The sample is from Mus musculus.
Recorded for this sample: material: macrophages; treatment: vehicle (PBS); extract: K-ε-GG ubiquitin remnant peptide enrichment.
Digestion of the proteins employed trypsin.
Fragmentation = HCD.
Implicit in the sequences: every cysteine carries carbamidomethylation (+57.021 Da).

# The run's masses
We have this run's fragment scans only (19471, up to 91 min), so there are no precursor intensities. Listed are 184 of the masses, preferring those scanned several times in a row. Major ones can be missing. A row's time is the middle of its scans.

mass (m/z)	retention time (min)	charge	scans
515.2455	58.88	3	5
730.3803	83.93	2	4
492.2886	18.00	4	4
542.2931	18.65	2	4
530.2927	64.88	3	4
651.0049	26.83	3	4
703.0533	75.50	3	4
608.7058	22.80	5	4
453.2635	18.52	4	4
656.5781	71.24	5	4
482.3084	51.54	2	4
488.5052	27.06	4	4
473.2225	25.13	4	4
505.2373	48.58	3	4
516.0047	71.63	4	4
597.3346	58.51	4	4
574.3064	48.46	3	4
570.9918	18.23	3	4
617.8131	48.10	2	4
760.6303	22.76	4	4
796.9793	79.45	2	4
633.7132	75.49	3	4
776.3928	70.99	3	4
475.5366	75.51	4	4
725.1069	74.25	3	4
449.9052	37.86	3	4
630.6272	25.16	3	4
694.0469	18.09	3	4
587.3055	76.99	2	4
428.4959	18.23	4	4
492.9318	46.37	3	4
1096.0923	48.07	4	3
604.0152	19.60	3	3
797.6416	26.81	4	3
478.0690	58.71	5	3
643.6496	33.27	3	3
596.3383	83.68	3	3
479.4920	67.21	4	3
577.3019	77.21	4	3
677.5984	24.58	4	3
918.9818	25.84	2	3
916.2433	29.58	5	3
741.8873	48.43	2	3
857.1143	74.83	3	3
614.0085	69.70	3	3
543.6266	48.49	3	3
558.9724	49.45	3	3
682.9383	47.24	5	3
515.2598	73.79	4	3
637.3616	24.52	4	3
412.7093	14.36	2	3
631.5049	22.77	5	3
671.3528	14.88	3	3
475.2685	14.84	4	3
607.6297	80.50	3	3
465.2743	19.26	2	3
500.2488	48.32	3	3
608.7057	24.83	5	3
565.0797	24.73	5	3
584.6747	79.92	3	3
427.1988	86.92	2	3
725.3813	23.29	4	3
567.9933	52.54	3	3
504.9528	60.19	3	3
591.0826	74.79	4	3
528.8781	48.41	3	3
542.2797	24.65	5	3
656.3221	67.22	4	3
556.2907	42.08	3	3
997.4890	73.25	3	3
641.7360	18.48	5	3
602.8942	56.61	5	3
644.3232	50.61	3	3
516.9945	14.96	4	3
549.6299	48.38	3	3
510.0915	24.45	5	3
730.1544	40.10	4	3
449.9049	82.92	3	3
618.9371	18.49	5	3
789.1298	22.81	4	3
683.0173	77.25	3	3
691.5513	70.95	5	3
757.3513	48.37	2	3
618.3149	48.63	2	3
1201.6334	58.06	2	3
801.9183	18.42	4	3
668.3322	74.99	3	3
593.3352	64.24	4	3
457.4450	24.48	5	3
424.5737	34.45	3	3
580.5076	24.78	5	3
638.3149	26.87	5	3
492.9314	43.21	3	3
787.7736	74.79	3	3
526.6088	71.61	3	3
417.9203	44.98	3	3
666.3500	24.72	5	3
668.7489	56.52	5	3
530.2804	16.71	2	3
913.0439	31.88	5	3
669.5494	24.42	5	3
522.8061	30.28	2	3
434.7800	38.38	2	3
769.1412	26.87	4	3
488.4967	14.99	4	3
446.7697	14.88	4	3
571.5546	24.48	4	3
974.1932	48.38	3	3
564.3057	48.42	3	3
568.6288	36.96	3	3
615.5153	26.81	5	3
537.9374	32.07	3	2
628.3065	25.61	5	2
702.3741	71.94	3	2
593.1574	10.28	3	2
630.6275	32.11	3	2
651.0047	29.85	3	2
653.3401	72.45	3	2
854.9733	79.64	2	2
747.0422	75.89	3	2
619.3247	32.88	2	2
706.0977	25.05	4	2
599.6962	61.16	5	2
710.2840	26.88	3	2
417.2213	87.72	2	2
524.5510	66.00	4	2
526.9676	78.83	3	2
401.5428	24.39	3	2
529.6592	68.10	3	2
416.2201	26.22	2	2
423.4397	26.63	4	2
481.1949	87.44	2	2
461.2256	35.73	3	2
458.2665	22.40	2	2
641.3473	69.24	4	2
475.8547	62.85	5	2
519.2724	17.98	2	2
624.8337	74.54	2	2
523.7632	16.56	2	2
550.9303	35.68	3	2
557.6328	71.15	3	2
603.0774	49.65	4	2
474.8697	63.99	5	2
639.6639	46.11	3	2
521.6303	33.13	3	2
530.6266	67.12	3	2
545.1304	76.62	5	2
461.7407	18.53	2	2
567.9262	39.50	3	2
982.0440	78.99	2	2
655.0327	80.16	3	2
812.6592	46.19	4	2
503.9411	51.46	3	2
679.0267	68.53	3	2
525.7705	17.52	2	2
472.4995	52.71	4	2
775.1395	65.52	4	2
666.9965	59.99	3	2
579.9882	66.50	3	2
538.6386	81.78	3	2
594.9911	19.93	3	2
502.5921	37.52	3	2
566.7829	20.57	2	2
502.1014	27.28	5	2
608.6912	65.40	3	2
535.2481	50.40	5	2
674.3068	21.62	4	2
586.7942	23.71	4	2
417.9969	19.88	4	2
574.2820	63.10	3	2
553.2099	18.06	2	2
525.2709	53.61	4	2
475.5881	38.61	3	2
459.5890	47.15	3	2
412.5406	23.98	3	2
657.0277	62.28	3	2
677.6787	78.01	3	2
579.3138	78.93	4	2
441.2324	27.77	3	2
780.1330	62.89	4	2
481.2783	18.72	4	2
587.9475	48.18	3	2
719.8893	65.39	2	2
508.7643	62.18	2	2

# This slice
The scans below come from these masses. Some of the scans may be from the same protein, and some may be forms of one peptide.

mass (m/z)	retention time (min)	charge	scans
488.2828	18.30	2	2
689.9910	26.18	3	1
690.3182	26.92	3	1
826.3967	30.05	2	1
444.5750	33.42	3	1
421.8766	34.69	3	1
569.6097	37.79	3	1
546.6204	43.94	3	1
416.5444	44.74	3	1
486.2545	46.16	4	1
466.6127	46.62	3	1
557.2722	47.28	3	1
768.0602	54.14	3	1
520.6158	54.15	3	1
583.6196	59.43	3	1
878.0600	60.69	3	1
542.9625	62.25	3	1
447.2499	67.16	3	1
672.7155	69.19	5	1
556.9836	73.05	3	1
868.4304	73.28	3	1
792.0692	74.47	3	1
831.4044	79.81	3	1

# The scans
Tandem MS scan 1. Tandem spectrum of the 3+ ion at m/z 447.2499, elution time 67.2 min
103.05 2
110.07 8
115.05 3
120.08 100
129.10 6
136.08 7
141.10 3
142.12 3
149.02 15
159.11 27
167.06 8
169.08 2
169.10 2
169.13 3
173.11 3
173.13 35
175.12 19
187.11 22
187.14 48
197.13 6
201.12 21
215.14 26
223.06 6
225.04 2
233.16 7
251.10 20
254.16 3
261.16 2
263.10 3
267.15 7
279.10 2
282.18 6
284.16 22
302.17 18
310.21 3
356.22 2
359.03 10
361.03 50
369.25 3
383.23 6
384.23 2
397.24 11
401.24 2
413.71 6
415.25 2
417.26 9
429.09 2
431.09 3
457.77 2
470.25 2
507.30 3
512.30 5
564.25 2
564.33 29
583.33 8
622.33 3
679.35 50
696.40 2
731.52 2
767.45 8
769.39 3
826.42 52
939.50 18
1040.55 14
Interpreted peaks: 175.12 y1+ +R, 417.26 y2+ +K[GG], 564.33 y3+ +F, 679.35 y4+ +D, 826.42 y5+ +F, 413.71 y5++, 939.50 y6+ +L, 470.25 y6++, 1040.55 y7+ +T, 187.11 b2+ +VS, 401.24 b4+ +LT, 169.10 b2-H2O+, 282.18 b3-H2O+, 383.23 b4-H2O+, 159.11 a2+, 173.13 int. SL-CO, 187.14 int. LT-CO, 197.13 int. LT-H2O, 201.12 int. SL, 215.14 int. LT, 233.16 int. LF-CO, 261.16 int. LF, 284.16 int. SLT-H2O, 302.17 int. SLT, 415.25 int. SLTL, 120.08 immonium F
Match: VSLTLFDFK[GG]R
Confidence in the match: confident, 99%
From: Phosphatidylinositol 4-phosphate 3-kinase C2 domain-containing subunit alpha (Pik3c2a, Q61194)

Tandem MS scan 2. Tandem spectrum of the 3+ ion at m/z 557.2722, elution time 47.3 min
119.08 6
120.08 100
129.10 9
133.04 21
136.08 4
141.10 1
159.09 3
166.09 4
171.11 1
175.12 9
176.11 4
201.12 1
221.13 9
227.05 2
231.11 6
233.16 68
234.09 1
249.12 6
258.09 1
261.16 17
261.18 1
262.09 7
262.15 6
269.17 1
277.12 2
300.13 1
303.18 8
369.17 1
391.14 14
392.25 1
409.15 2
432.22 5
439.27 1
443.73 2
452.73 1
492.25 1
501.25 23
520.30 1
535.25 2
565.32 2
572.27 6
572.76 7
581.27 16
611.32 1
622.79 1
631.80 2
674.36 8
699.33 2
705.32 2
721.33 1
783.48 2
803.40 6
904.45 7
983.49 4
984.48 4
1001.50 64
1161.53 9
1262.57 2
Interpreted peaks: 175.12 y1+ +R, 303.18 y2+ +Q, 432.22 y3+ +E, 674.36 y4+ +K[GG], 803.40 y5+ +E, 904.45 y6+ +T, 452.73 y6++, 1001.50 y7+ +P, 501.25 y7++, 1161.53 y8+ +C, 581.27 y8++, 1262.57 y9+ +T, 631.80 y9++, 705.32 y10++ +F, 261.16 b2+ +FI, 443.73 y6-H2O++, 983.49 y7-H2O+, 984.48 y7-NH3+, 492.25 y7-H2O++, 572.27 y8-H2O++, 572.76 y8-NH3++, 622.79 y9-H2O++, 233.16 a2+, 221.13 int. FT-CO, 231.11 int. FT-H2O, 234.09 int. TC-CO, 249.12 int. FT, 258.09 int. CP, 262.09 int. TC, 391.14 int. FTC-H2O, 409.15 int. FTC, 699.33 int. PTEK[GG]E, 120.08 immonium F, 133.04 immonium C(cam)
Match: FIFTCPTEK[GG]EQR
Confidence in the match: confident, 99%
From: Arf-GAP with dual PH domain-containing protein 2 (Adap2, Q8R2V5)

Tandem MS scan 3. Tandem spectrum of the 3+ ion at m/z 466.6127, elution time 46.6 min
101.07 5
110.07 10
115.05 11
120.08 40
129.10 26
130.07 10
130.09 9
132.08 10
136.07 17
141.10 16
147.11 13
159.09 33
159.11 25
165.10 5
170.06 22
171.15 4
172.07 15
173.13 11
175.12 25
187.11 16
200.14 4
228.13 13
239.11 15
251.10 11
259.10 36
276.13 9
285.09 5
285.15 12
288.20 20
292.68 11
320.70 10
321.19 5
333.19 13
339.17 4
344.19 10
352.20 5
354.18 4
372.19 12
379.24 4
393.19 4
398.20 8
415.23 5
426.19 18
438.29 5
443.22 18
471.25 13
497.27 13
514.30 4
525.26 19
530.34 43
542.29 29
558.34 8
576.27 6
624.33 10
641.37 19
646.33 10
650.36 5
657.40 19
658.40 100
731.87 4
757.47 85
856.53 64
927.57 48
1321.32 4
Interpreted peaks: 175.12 y1+ +R, 288.20 y2+ +L, 530.34 y3+ +K[GG], 658.40 y4+ +Q, 757.47 y5+ +V, 379.24 y5++, 856.53 y6+ +V, 927.57 y7+ +A, 187.11 b2+ +VS, 471.25 b5+ +GNL, 542.29 b6+ +A, 641.37 b7+ +V, 321.19 y4-NH3++, 525.26 b6-NH3+, 624.33 b7-NH3+, 159.11 a2+, 172.07 int. GN, 200.14 int. NL-CO, 228.13 int. NL, 259.10 int. SGN, 285.15 int. GNL, 372.19 int. SGNL, 101.07 immonium Q
Match: VSGNLAVVQK[GG]LR
Confidence in the match: confident, 99%
From: ArhGAP9 (Arhgap9, Q1HDU4)

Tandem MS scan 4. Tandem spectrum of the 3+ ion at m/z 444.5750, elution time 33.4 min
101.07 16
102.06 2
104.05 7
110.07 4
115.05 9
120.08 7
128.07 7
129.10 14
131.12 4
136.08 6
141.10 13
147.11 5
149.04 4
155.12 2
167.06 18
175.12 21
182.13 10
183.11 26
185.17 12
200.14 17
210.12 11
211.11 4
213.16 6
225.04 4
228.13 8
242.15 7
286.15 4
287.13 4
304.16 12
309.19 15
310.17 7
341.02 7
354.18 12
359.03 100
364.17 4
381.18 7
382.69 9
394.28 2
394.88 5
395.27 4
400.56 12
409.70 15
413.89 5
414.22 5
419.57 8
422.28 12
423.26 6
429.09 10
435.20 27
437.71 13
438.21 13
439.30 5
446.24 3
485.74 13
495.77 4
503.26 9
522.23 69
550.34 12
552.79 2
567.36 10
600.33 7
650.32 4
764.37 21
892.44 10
Interpreted peaks: 175.12 y1+ +R, 304.16 y2+ +E, 435.20 y3+ +M, 522.23 y4+ +S, 764.37 y5+ +K[GG], 382.69 y5++, 892.44 y6+ +Q, 503.26 y7++ +L, 552.79 y8++ +V, 228.13 b2+ +QV, 286.15 y2-H2O+, 287.13 y2-NH3+, 437.71 y6-H2O++, 438.21 y6-NH3++, 210.12 b2-H2O+, 211.11 b2-NH3+, 309.19 b3-H2O+, 310.17 b3-NH3+, 422.28 b4-H2O+, 423.26 b4-NH3+, 550.34 b5-H2O+, 101.07 a1+, 200.14 a2+, 185.17 int. VL-CO, 213.16 int. VL, 242.15 int. LQ, 102.06 immonium E, 104.05 immonium M
Match: QVVLQK[GG]SMER
Confidence in the match: confident, 99%
From: Phosphatidylinositol 4-phosphate 3-kinase C2 domain-containing subunit alpha (Pik3c2a, Q61194)

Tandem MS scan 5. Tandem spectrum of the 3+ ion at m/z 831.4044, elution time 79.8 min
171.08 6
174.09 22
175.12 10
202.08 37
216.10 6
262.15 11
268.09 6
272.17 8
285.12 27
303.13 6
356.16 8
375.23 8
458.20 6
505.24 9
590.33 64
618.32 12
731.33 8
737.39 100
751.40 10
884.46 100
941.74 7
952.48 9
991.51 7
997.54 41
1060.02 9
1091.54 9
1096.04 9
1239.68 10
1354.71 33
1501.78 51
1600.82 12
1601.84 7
Interpreted peaks: 175.12 y1+ +R, 262.15 y2+ +S, 375.23 y3+ +L, 590.33 y5+ +SQ, 737.39 y6+ +F, 884.46 y7+ +F, 997.54 y8+ +L, 1239.68 y9+ +K[GG], 1354.71 y10+ +D, 1501.78 y11+ +F, 751.40 y11++, 952.48 y15++, 1060.02 y17++ +TN, 202.08 b2+ +NS, 303.13 b3+ +T, 285.12 b3-H2O+, 356.16 b4-H2O+, 174.09 a2+, 216.10 int. TN, 505.24 int. FDK[GG], 618.32 int. FDK[GG]L
Match: NSTATNDSTVFDK[GG]LFFSQLSR
Confidence in the match: confident, 99%
From: Leukocyte antigen CD37 (Cd37, Q61470)

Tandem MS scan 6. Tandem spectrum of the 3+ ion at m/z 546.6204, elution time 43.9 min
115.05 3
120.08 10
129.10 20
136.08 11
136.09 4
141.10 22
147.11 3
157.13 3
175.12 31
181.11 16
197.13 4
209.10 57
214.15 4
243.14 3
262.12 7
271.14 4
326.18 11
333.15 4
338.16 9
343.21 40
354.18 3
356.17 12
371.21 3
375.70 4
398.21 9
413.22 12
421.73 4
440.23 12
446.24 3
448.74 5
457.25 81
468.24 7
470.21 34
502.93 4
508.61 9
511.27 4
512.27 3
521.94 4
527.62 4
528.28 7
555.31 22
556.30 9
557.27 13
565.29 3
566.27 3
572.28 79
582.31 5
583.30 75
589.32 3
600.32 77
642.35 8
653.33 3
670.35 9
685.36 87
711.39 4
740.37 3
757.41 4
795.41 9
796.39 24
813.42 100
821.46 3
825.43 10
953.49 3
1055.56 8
Interpreted peaks: 175.12 y1+ +R, 343.21 y3+ +PA, 457.25 y4+ +N, 572.28 y5+ +D, 685.36 y6+ +L, 813.42 y7+ +Q, 1055.56 y8+ +K[GG], 528.28 y8++, 209.10 b2+ +HA, 356.17 b3+ +F, 470.21 b4+ +N, 583.30 b5+ +L, 825.43 b6+ +K[GG], 413.22 b6++, 953.49 b7+ +Q, 326.18 y3-NH3+, 440.23 y4-NH3+, 795.41 y7-H2O+, 796.39 y7-NH3+, 398.21 y7-H2O++, 338.16 b3-H2O+, 565.29 b5-H2O+, 566.27 b5-NH3+, 468.24 b7-H2O++, 181.11 a2+, 262.12 int. FN, 333.15 int. AFN, 371.21 int. K[GG]Q, 446.24 int. AFNL, 120.08 immonium F
Match: HAFNLK[GG]QLDNPAR
Confidence in the match: confident, 99%
From: Ubiquitin carboxyl-terminal hydrolase 5 (Usp5, P56399)

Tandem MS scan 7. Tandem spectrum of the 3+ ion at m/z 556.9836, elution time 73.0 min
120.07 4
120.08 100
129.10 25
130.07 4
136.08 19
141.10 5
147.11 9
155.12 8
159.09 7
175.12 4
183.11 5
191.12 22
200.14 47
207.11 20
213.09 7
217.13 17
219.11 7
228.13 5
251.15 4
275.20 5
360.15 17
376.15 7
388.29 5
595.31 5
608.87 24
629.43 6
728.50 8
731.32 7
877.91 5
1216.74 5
Interpreted peaks: 147.11 y1+ +K, 275.20 y2+ +K, 388.29 y3+ +I, 629.43 y5+ +IQ, 728.50 y6+ +V, 1216.74 y10+, 608.87 y10++, 219.11 b2+ +FA, 129.10 y1-H2O+, 191.12 a2+, 213.09 int. PD, 360.15 int. FPD, 376.15 int. PDY, 120.08 immonium F, 136.08 immonium Y
Match: FASFPDYLVIQIKK
Confidence in the match: probable, 95%
From: Ubiquitin carboxyl-terminal hydrolase 5 (Usp5, P56399)

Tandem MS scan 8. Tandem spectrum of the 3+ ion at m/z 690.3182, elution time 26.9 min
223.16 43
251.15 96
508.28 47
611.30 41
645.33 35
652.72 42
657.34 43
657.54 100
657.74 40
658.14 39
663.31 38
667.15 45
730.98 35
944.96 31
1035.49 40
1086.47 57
Interpreted peaks: none made
Match: no confident match

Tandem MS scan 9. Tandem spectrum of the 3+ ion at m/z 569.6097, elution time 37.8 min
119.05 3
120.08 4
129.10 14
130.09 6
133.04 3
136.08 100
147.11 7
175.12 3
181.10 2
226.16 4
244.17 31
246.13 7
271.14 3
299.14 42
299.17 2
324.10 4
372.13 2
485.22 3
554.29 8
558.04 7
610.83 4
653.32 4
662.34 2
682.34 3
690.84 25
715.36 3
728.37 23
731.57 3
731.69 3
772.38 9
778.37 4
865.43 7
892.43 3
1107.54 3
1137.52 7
Interpreted peaks: 147.11 y1+ +K, 244.17 y2+ +P, 728.37 y6+, 865.43 y7+ +H, 554.29 y8++ +K[GG], 610.83 y9++ +L, 690.84 y10++ +C, 772.38 y11++ +Y, 129.10 y1-H2O+, 130.09 y1-NH3+, 226.16 y2-H2O+, 682.34 y10-NH3++, 299.14 a2+, 324.10 int. YC, 372.13 int. PNC, 485.22 int. PNCL, 653.32 int. CLK[GG]H, 133.04 immonium C(cam), 136.08 immonium Y
Match: YYCLK[GG]HPNCLPK
Confidence in the match: confident, 99%
From: Phosphatidylinositol 4-phosphate 3-kinase C2 domain-containing subunit alpha (Pik3c2a, Q61194)

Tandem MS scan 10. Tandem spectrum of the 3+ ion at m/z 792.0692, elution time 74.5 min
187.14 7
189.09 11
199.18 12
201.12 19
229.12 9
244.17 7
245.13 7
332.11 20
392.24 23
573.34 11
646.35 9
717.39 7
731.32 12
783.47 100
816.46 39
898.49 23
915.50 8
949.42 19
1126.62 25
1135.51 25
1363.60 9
Interpreted peaks: 244.17 y2+ +PK, 573.34 y4+ +SK[GG], 783.47 y6+ +PL, 392.24 y6++, 898.49 y7+ +D, 1126.62 y9+ +DL, 332.11 b3+ +SED, 949.42 b8+, 1135.51 b9+ +W, 1363.60 b11+ +LD, 189.09 a2+, 201.12 int. LS, 229.12 int. DI
Match: SEDINKFDWLDLDPLSK[GG]PK
Confidence in the match: confident, 99%
From: Phosphatidylinositol 4-phosphate 3-kinase C2 domain-containing subunit alpha (Pik3c2a, Q61194)

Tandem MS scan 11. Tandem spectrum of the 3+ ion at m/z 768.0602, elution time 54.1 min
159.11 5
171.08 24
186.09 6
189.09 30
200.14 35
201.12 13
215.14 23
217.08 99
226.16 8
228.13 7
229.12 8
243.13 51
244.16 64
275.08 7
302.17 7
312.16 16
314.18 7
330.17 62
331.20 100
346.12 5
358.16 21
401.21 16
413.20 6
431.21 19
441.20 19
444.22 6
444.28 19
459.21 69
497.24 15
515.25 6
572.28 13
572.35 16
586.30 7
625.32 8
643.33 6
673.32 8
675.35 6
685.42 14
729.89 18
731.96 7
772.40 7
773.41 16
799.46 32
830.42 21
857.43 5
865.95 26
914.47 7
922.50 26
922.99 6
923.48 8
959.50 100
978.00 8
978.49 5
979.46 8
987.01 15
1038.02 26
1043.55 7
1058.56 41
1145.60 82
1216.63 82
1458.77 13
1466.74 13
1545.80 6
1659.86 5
Interpreted peaks: 244.16 y2+ +PK, 331.20 y3+ +S, 444.28 y4+ +I, 572.35 y5+ +Q, 685.42 y6+ +L, 799.46 y7+ +N, 959.50 y8+ +C, 1058.56 y9+ +V, 1145.60 y10+ +S, 1216.63 y11+ +A, 1458.77 y12+ +K[GG], 729.89 y12++, 1545.80 y13+ +S, 773.41 y13++, 1659.86 y14+ +N, 830.42 y14++, 865.95 y15++ +A, 922.50 y16++ +I, 987.01 y17++ +E, 1043.55 y18++ +L, 217.08 b2+ +TD, 330.17 b3+ +L, 459.21 b4+ +E, 643.33 b6+ +IA, 226.16 y2-H2O+, 857.43 y15-NH3++, 978.00 y17-H2O++, 978.49 y17-NH3++, 312.16 b3-H2O+, 441.20 b4-H2O+, 625.32 b6-H2O+, 189.09 a2+, 302.17 a3+, 431.21 a4+, 186.09 int. AN, 200.14 int. NL-CO, 201.12 int. IS, 215.14 int. LE-CO, 228.13 int. NL, 229.12 int. DL, 243.13 int. LE, 275.08 int. CN, 314.18 int. K[GG]A, 358.16 int. DLE, 401.21 int. SK[GG]A, 444.22 int. NSK[GG], 515.25 int. ANSK[GG]
Match: TDLEIANSK[GG]ASVCNLQISPK
Confidence in the match: confident, 99%
From: Phosphatidylinositol 4-phosphate 3-kinase C2 domain-containing subunit alpha (Pik3c2a, Q61194)

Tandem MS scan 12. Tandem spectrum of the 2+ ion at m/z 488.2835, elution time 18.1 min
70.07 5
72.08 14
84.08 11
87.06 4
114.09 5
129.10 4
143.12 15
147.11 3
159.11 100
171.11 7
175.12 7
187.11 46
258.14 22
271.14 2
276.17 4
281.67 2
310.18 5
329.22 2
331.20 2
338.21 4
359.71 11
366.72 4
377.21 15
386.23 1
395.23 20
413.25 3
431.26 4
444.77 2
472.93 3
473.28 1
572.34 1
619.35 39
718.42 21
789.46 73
Interpreted peaks: 175.12 y1+ +R, 276.17 y2+ +T, 377.21 y3+ +T, 619.35 y4+ +K[GG], 310.18 y4++, 718.42 y5+ +V, 359.71 y5++, 789.46 y6+ +A, 395.23 y6++, 444.77 y7++ +V, 187.11 b2+ +SV, 258.14 b3+ +A, 386.23 y6-H2O++, 159.11 a2+, 143.12 int. VA-CO, 171.11 int. VA, 413.25 int. AVK[GG], 72.08 immonium V
Match: SVAVK[GG]TTR
Confidence in the match: confident, 99%
From: Ubiquitin carboxyl-terminal hydrolase 5 (Usp5, P56399)

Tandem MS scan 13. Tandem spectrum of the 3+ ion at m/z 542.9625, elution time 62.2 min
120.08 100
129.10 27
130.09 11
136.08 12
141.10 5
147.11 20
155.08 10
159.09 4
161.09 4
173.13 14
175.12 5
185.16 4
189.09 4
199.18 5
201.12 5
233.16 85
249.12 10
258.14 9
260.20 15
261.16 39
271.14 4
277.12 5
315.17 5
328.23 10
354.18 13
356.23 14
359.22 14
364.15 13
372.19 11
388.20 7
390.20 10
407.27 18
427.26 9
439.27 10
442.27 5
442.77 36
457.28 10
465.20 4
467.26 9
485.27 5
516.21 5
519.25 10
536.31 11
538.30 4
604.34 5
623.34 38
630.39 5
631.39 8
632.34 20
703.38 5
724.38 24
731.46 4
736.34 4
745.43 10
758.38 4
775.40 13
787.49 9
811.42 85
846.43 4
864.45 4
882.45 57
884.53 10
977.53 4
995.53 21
Interpreted peaks: 147.11 y1+ +K, 260.20 y2+ +L, 407.27 y3+ +F, 536.31 y4+ +E, 623.34 y5+ +S, 724.38 y6+ +T, 811.42 y7+ +S, 882.45 y8+ +A, 995.53 y9+ +I, 261.16 b2+ +LF, 390.20 b3+ +E, 632.34 b4+ +K[GG], 745.43 b5+ +I, 129.10 y1-H2O+, 130.09 y1-NH3+, 864.45 y8-H2O+, 977.53 y9-H2O+, 372.19 b3-H2O+, 233.16 a2+, 604.34 a4+, 161.09 int. ST-CO, 189.09 int. ST, 249.12 int. FE-CO, 277.12 int. FE, 328.23 int. K[GG]I-CO, 356.23 int. K[GG]I, 364.15 int. SEF, 427.26 int. K[GG]IA, 465.20 int. TSEF, 467.26 int. EK[GG]I-H2O, 485.27 int. EK[GG]I, 519.25 int. FEK[GG], 120.08 immonium F
Match: LFEK[GG]IASTSEFLK
Confidence in the match: confident, 99%
From: Phosphatidylinositol 4-phosphate 3-kinase C2 domain-containing subunit alpha (Pik3c2a, Q61194)

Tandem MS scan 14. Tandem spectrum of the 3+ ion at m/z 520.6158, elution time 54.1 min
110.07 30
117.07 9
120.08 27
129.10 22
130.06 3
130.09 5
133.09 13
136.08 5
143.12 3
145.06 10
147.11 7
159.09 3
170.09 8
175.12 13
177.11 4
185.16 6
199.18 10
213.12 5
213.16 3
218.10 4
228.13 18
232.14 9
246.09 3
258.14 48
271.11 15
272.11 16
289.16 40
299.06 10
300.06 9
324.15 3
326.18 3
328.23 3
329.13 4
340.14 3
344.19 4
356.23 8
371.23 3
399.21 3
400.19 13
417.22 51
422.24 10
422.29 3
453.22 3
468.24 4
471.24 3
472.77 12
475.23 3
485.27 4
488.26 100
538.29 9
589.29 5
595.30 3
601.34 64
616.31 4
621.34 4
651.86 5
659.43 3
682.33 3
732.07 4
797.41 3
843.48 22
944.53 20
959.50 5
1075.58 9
Interpreted peaks: 175.12 y1+ +R, 232.14 y2+ +G, 289.16 y3+ +G, 417.22 y4+ +Q, 488.26 y5+ +A, 601.34 y6+ +I, 843.48 y7+ +K[GG], 422.24 y7++, 944.53 y8+ +T, 472.77 y8++, 1075.58 y9+ +M, 538.29 y9++, 595.30 y10++ +N, 651.86 y11++ +L, 145.06 b2+ +SG, 258.14 b3+ +L, 371.23 b4+ +L, 485.27 b5+ +N, 616.31 b6+ +M, 959.50 b8+ +TK[GG], 399.21 y4-H2O+, 400.19 y4-NH3+, 468.24 b5-NH3+, 117.07 a2+, 218.10 int. NM-CO, 228.13 int. LN, 246.09 int. NM, 328.23 int. K[GG]I-CO, 344.19 int. TK[GG], 356.23 int. K[GG]I, 475.23 int. MTK[GG]
Match: SGLLNMTK[GG]IAQGGR
Confidence in the match: confident, 99%
From: ArhGAP9 (Arhgap9, Q1HDU4)

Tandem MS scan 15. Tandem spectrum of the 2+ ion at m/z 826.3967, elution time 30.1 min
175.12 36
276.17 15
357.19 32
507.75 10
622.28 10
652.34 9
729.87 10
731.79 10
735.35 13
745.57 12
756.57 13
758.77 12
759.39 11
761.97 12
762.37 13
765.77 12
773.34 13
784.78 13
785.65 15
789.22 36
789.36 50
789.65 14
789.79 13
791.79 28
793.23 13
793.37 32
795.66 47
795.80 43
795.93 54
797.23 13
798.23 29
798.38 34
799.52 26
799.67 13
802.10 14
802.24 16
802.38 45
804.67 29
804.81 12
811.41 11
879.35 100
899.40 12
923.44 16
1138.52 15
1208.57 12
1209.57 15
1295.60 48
Interpreted peaks: 175.12 y1+ +R, 276.17 y2+ +T, 622.28 y6+, 923.44 y9+ +TSL, 1208.57 y12+ +ADV, 1295.60 y13+ +S, 357.19 b2+ +NK[GG], 1209.57 y12+ M+1
Match: NK[GG]SADVTSLSGSDTR
Confidence in the match: confident, 99%
From: Phosphatidylinositol 4-phosphate 3-kinase C2 domain-containing subunit alpha (Pik3c2a, Q61194)

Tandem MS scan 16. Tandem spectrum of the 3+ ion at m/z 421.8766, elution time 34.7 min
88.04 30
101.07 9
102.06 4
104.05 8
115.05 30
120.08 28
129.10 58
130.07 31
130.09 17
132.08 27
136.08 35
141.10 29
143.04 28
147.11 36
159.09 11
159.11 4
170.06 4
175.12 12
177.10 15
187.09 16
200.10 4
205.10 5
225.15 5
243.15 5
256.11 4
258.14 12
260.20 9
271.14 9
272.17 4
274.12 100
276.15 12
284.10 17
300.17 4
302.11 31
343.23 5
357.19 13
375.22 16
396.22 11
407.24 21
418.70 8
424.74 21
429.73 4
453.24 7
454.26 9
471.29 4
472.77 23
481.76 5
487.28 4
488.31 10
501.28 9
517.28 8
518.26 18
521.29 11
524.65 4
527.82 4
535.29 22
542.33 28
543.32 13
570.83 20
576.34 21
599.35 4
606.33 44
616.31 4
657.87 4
Interpreted peaks: 147.11 y1+ +K, 260.20 y2+ +L, 407.24 y3+ +M[Oxidation], 535.29 y4+ +Q, 606.33 y5+ +A, 424.74 y6++ +K[GG], 481.76 y7++ +N, 302.11 b2+ +DW, 129.10 y1-H2O+, 130.09 y1-NH3+, 343.23 y3-CH4SO+, 471.29 y4-CH4SO+, 518.26 y4-NH3+, 542.33 y5-CH4SO+, 284.10 b2-H2O+, 88.04 a1+, 274.12 a2+, 101.07 immonium Q, 104.05 immonium M, 159.09 immonium W
Match: DWNK[GG]AQM[Oxidation]LK
Confidence in the match: confident, 99%
From: Leukocyte antigen CD37 (Cd37, Q61470)

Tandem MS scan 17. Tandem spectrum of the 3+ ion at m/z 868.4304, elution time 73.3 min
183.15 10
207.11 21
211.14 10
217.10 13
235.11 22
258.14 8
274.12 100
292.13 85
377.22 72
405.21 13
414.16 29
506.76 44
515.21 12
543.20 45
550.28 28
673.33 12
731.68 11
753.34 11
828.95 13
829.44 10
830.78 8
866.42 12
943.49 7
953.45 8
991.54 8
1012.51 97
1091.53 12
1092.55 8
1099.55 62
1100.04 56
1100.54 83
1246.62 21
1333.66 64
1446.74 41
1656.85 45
Interpreted peaks: 673.33 y5+, 1012.51 y7+ +PK[GG], 506.76 y7++, 1099.55 y8+ +S, 550.28 y8++, 1246.62 y9+ +F, 1333.66 y10+ +S, 1446.74 y11+ +L, 1100.04 y18++, 235.11 b2+ +FS, 292.13 b3+ +G, 405.21 b4+ +L, 1091.53 y18-NH3++, 217.10 b2-H2O+, 274.12 b3-H2O+, 207.11 a2+, 377.22 a4+, 183.15 int. LP-CO, 211.14 int. LP, 258.14 int. SGL, 414.16 int. PSND, 543.20 int. PSNDE, 1100.54 y18++ M+1
Match: FSGLPSNDEPILSFSPK[GG]TYSFR
Confidence in the match: probable, 90%
From: Phosphatidylinositol 4-phosphate 3-kinase C2 domain-containing subunit alpha (Pik3c2a, Q61194)

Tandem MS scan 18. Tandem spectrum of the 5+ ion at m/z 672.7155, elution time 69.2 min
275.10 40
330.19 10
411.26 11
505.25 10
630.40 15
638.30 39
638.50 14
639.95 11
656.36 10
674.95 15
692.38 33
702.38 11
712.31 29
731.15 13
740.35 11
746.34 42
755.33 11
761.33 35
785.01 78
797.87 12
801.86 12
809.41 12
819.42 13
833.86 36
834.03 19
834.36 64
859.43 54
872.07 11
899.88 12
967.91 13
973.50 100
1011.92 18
Interpreted peaks: 656.36 y5+, 819.42 y6+ +Y, 833.86 y14++, 967.91 y16++ +HM, 712.31 y18+++ +IS, 761.33 y19+++ +F, 785.01 y20+++ +A, 834.03 y21+++ +F, 746.34 b7+, 859.43 b8+ +L, 801.86 y14-CH4SO++, 834.36 y21+++ M+1
Match: DGPGKYQLFAFISHMGTSTM[Oxidation]CGHYVCHIK with an M+1 precursor
Confidence in the match: likely, 80%
Alternatives: DGPGKYQLFAFISHM[Oxidation]GTSTMCGHYVCHIK with an M+1 precursor (unlikely, 5%)
The site of the modification is ambiguous.
From: Ubiquitin carboxyl-terminal hydrolase 5 (Usp5, P56399)

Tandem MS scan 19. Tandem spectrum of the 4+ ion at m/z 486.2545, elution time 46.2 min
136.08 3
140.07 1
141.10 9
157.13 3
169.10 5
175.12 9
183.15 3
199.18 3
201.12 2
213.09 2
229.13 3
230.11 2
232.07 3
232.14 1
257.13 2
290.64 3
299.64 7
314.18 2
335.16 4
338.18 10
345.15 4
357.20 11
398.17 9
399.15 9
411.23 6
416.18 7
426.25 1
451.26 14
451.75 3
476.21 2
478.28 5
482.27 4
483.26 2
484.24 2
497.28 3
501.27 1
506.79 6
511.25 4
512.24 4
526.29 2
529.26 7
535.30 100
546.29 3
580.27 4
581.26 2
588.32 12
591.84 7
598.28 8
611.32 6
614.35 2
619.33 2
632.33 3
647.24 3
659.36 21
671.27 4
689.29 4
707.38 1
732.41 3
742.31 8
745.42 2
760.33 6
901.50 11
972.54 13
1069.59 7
Interpreted peaks: 175.12 y1+ +R, 338.18 y2+ +Y, 588.32 y4+ +HI, 659.36 y5+ +A, 901.50 y6+ +K[GG], 972.54 y7+ +A, 1069.59 y8+ +P, 535.30 y8++, 357.20 y8+++, 591.84 y9++ +L, 707.38 y11++ +CA, 230.11 b2+ +QT, 416.18 b4+ +AD, 529.26 b5+ +I, 689.29 b6+ +C, 760.33 b7+ +A, 213.09 b2-NH3+, 398.17 b4-H2O+, 399.15 b4-NH3+, 511.25 b5-H2O+, 512.24 b5-NH3+, 742.31 b7-H2O+, 501.27 a5+, 141.10 int. PA-CO, 169.10 int. PA, 232.07 int. CA, 314.18 int. AK[GG], 411.23 int. PAK[GG], 482.27 int. PAK[GG]A, 619.33 int. PAK[GG]AH, 732.41 int. PAK[GG]AHI, 136.08 immonium Y
Match: QTADICALPAK[GG]AHIYR
Confidence in the match: confident, 99%
From: Leukocyte antigen CD37 (Cd37, Q61470)

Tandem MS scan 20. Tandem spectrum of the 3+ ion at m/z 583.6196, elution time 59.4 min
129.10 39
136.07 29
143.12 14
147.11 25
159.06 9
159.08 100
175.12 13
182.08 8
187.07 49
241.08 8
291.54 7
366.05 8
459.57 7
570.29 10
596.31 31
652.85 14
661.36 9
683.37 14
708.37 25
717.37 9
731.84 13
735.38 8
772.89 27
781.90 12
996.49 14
Interpreted peaks: 147.11 y1+ +K, 570.29 y4+ +FFE, 683.37 y5+ +L, 596.31 y8++ +K[GG]EH, 652.85 y9++ +I, 717.37 y10++ +E, 781.90 y11++ +E, 187.07 b2+ +DA, 129.10 y1-H2O+, 708.37 y10-H2O++, 772.89 y11-H2O++, 159.08 a2+
Match: DAEEIK[GG]EHLFFEK
Confidence in the match: confident, 99%
From: Ribosomal protein S6 kinase alpha-5 (Rps6ka5, Q8C050)

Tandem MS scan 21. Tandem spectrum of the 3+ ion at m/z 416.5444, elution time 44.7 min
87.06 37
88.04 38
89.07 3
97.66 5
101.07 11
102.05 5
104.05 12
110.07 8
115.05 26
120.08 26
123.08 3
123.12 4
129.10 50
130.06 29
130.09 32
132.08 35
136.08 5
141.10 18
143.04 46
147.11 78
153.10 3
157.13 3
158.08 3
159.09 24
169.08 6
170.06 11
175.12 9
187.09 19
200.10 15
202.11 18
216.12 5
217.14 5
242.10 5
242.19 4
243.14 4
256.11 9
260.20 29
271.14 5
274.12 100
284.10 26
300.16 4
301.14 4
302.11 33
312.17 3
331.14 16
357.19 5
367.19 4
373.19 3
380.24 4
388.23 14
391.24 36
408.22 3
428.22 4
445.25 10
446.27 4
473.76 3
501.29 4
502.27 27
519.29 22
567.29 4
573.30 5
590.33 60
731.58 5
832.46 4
Against scan 16, this peptide measures about 16.00 Da lighter. The peaks in common include scan 16's b2+, y1+ and y2+. Moved by the same mass, divided by the ion's charge: scan 16's y3+ to 391.24, y4+ to 519.29, y5+ to 590.33, y7++ to 473.76.
Interpreted peaks: 147.11 y1+ +K, 260.20 y2+ +L, 391.24 y3+ +M, 519.29 y4+ +Q, 590.33 y5+ +A, 832.46 y6+ +K[GG], 473.76 y7++ +N, 302.11 b2+ +DW, 129.10 y1-H2O+, 130.09 y1-NH3+, 242.19 y2-H2O+, 501.29 y4-H2O+, 502.27 y4-NH3+, 573.30 y5-NH3+, 408.22 y6-NH3++, 284.10 b2-H2O+, 88.04 a1+, 274.12 a2+, 200.10 int. AQ, 331.14 int. AQM, 357.19 int. NK[GG], 373.19 int. QML, 87.06 immonium N, 101.07 immonium Q, 104.05 immonium M, 159.09 immonium W
Match: DWNK[GG]AQMLK
Confidence in the match: confident, 99%
From: Leukocyte antigen CD37 (Cd37, Q61470)

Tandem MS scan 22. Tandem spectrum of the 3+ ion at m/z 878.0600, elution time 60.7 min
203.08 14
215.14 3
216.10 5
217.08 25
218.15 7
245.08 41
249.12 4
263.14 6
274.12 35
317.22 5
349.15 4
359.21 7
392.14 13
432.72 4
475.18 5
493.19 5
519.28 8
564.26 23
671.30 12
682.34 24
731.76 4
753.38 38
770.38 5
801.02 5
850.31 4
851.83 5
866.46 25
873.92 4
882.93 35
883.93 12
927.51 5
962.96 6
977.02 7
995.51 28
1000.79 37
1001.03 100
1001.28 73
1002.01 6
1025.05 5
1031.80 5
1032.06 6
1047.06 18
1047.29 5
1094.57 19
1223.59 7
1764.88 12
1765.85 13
Interpreted peaks: 218.15 y2+ +AK, 317.22 y3+ +V, 519.28 y5+ +SD, 682.34 y6+ +Y, 753.38 y7+ +A, 866.46 y8+ +I, 995.51 y9+ +E, 1094.57 y10+ +V, 1764.88 y15+, 882.93 y15++, 962.96 y16++ +C, 245.08 b2+ +DE, 392.14 b3+ +F, 493.19 b4+ +T, 850.31 b7-H2O+, 217.08 a2+, 216.10 int. TN, 249.12 int. FT, 671.30 int. PSDK[GG]E
Match: DEFTNTCPSDK[GG]EVEIAYSDVAK
Confidence in the match: confident, 99%
From: Chloride intracellular channel protein 4 (Clic4, Q9QYB1)

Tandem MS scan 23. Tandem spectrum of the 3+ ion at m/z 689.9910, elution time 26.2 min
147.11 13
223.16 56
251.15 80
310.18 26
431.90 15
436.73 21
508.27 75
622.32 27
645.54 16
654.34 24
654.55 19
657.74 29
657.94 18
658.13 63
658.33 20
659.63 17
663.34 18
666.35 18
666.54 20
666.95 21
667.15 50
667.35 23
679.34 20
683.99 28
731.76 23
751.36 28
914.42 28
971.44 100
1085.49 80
Interpreted peaks: 147.11 y1+ +K, 310.18 y2+ +Y, 508.27 y4+ +PT, 622.32 y5+ +N, 751.36 y6+ +E, 914.42 y7+ +Y, 971.44 y8+ +G, 1085.49 y9+ +N, 251.15 b2+ +HL, 223.16 a2+, 683.99 prec-H2O+++
Match: HLSK[GG]M[Oxidation]QQNGYENPTYK
Confidence in the match: confident, 99%
From: Amyloid-beta precursor protein (App, P12023)

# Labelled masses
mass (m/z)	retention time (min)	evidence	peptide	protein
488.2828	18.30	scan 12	SVAVK[GG]TTR	Usp5
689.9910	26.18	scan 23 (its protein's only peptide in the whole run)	HLSK[GG]M[Oxidation]QQNGYENPTYK	App (rests on one peptide)
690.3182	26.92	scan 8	not assigned	-
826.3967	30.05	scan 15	NK[GG]SADVTSLSGSDTR	Pik3c2a
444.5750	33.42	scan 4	QVVLQK[GG]SMER	Pik3c2a
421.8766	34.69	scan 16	DWNK[GG]AQM[Oxidation]LK	Cd37
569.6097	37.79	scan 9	YYCLK[GG]HPNCLPK	Pik3c2a
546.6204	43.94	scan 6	HAFNLK[GG]QLDNPAR	Usp5
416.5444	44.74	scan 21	DWNK[GG]AQMLK	Cd37
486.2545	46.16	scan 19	QTADICALPAK[GG]AHIYR	Cd37
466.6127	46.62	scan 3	VSGNLAVVQK[GG]LR	Arhgap9
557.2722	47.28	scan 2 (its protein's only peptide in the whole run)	FIFTCPTEK[GG]EQR	Adap2 (rests on one peptide)
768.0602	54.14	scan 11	TDLEIANSK[GG]ASVCNLQISPK	Pik3c2a
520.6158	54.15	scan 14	SGLLNMTK[GG]IAQGGR	Arhgap9
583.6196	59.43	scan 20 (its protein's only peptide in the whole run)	DAEEIK[GG]EHLFFEK	Rps6ka5 (rests on one peptide)
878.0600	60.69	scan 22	DEFTNTCPSDK[GG]EVEIAYSDVAK	Clic4
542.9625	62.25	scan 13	LFEK[GG]IASTSEFLK	Pik3c2a
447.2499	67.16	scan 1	VSLTLFDFK[GG]R	Pik3c2a
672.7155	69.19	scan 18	DGPGKYQLFAFISHMGTSTM[Oxidation]CGHYVCHIK with an M+1 precursor (site uncertain)	Usp5
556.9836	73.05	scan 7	FASFPDYLVIQIKK	Usp5
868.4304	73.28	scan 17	FSGLPSNDEPILSFSPK[GG]TYSFR	Pik3c2a
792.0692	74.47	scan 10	SEDINKFDWLDLDPLSK[GG]PK	Pik3c2a
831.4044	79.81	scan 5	NSTATNDSTVFDK[GG]LFFSQLSR	Cd37

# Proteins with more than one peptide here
- Scans 1, 4, 9, 10, 11, 13, 15 and 17: 8 peptides of Phosphatidylinositol 4-phosphate 3-kinase C2 domain-containing subunit alpha (Pik3c2a, Q61194). These scans cover residues 226-238, 244-282, 613-627, 791-800, 900-911, 1072-1081 and 1398-1419 of its 1686 residues.
- Scans 3 and 14: 2 peptides of ArhGAP9 (Arhgap9, Q1HDU4). These scans cover residues 238-251 and 477-488 of its 648 residues.
- Scans 5, 16, 19 and 21: 3 peptides of Leukocyte antigen CD37 (Cd37, Q61470). These scans cover residues 160-168, 183-203 and 212-227 of its 281 residues.
- Scans 6, 7, 12 and 18: 4 peptides of Ubiquitin carboxyl-terminal hydrolase 5 (Usp5, P56399). These scans cover residues 179-191, 554-575 and 796-824 of its 858 residues.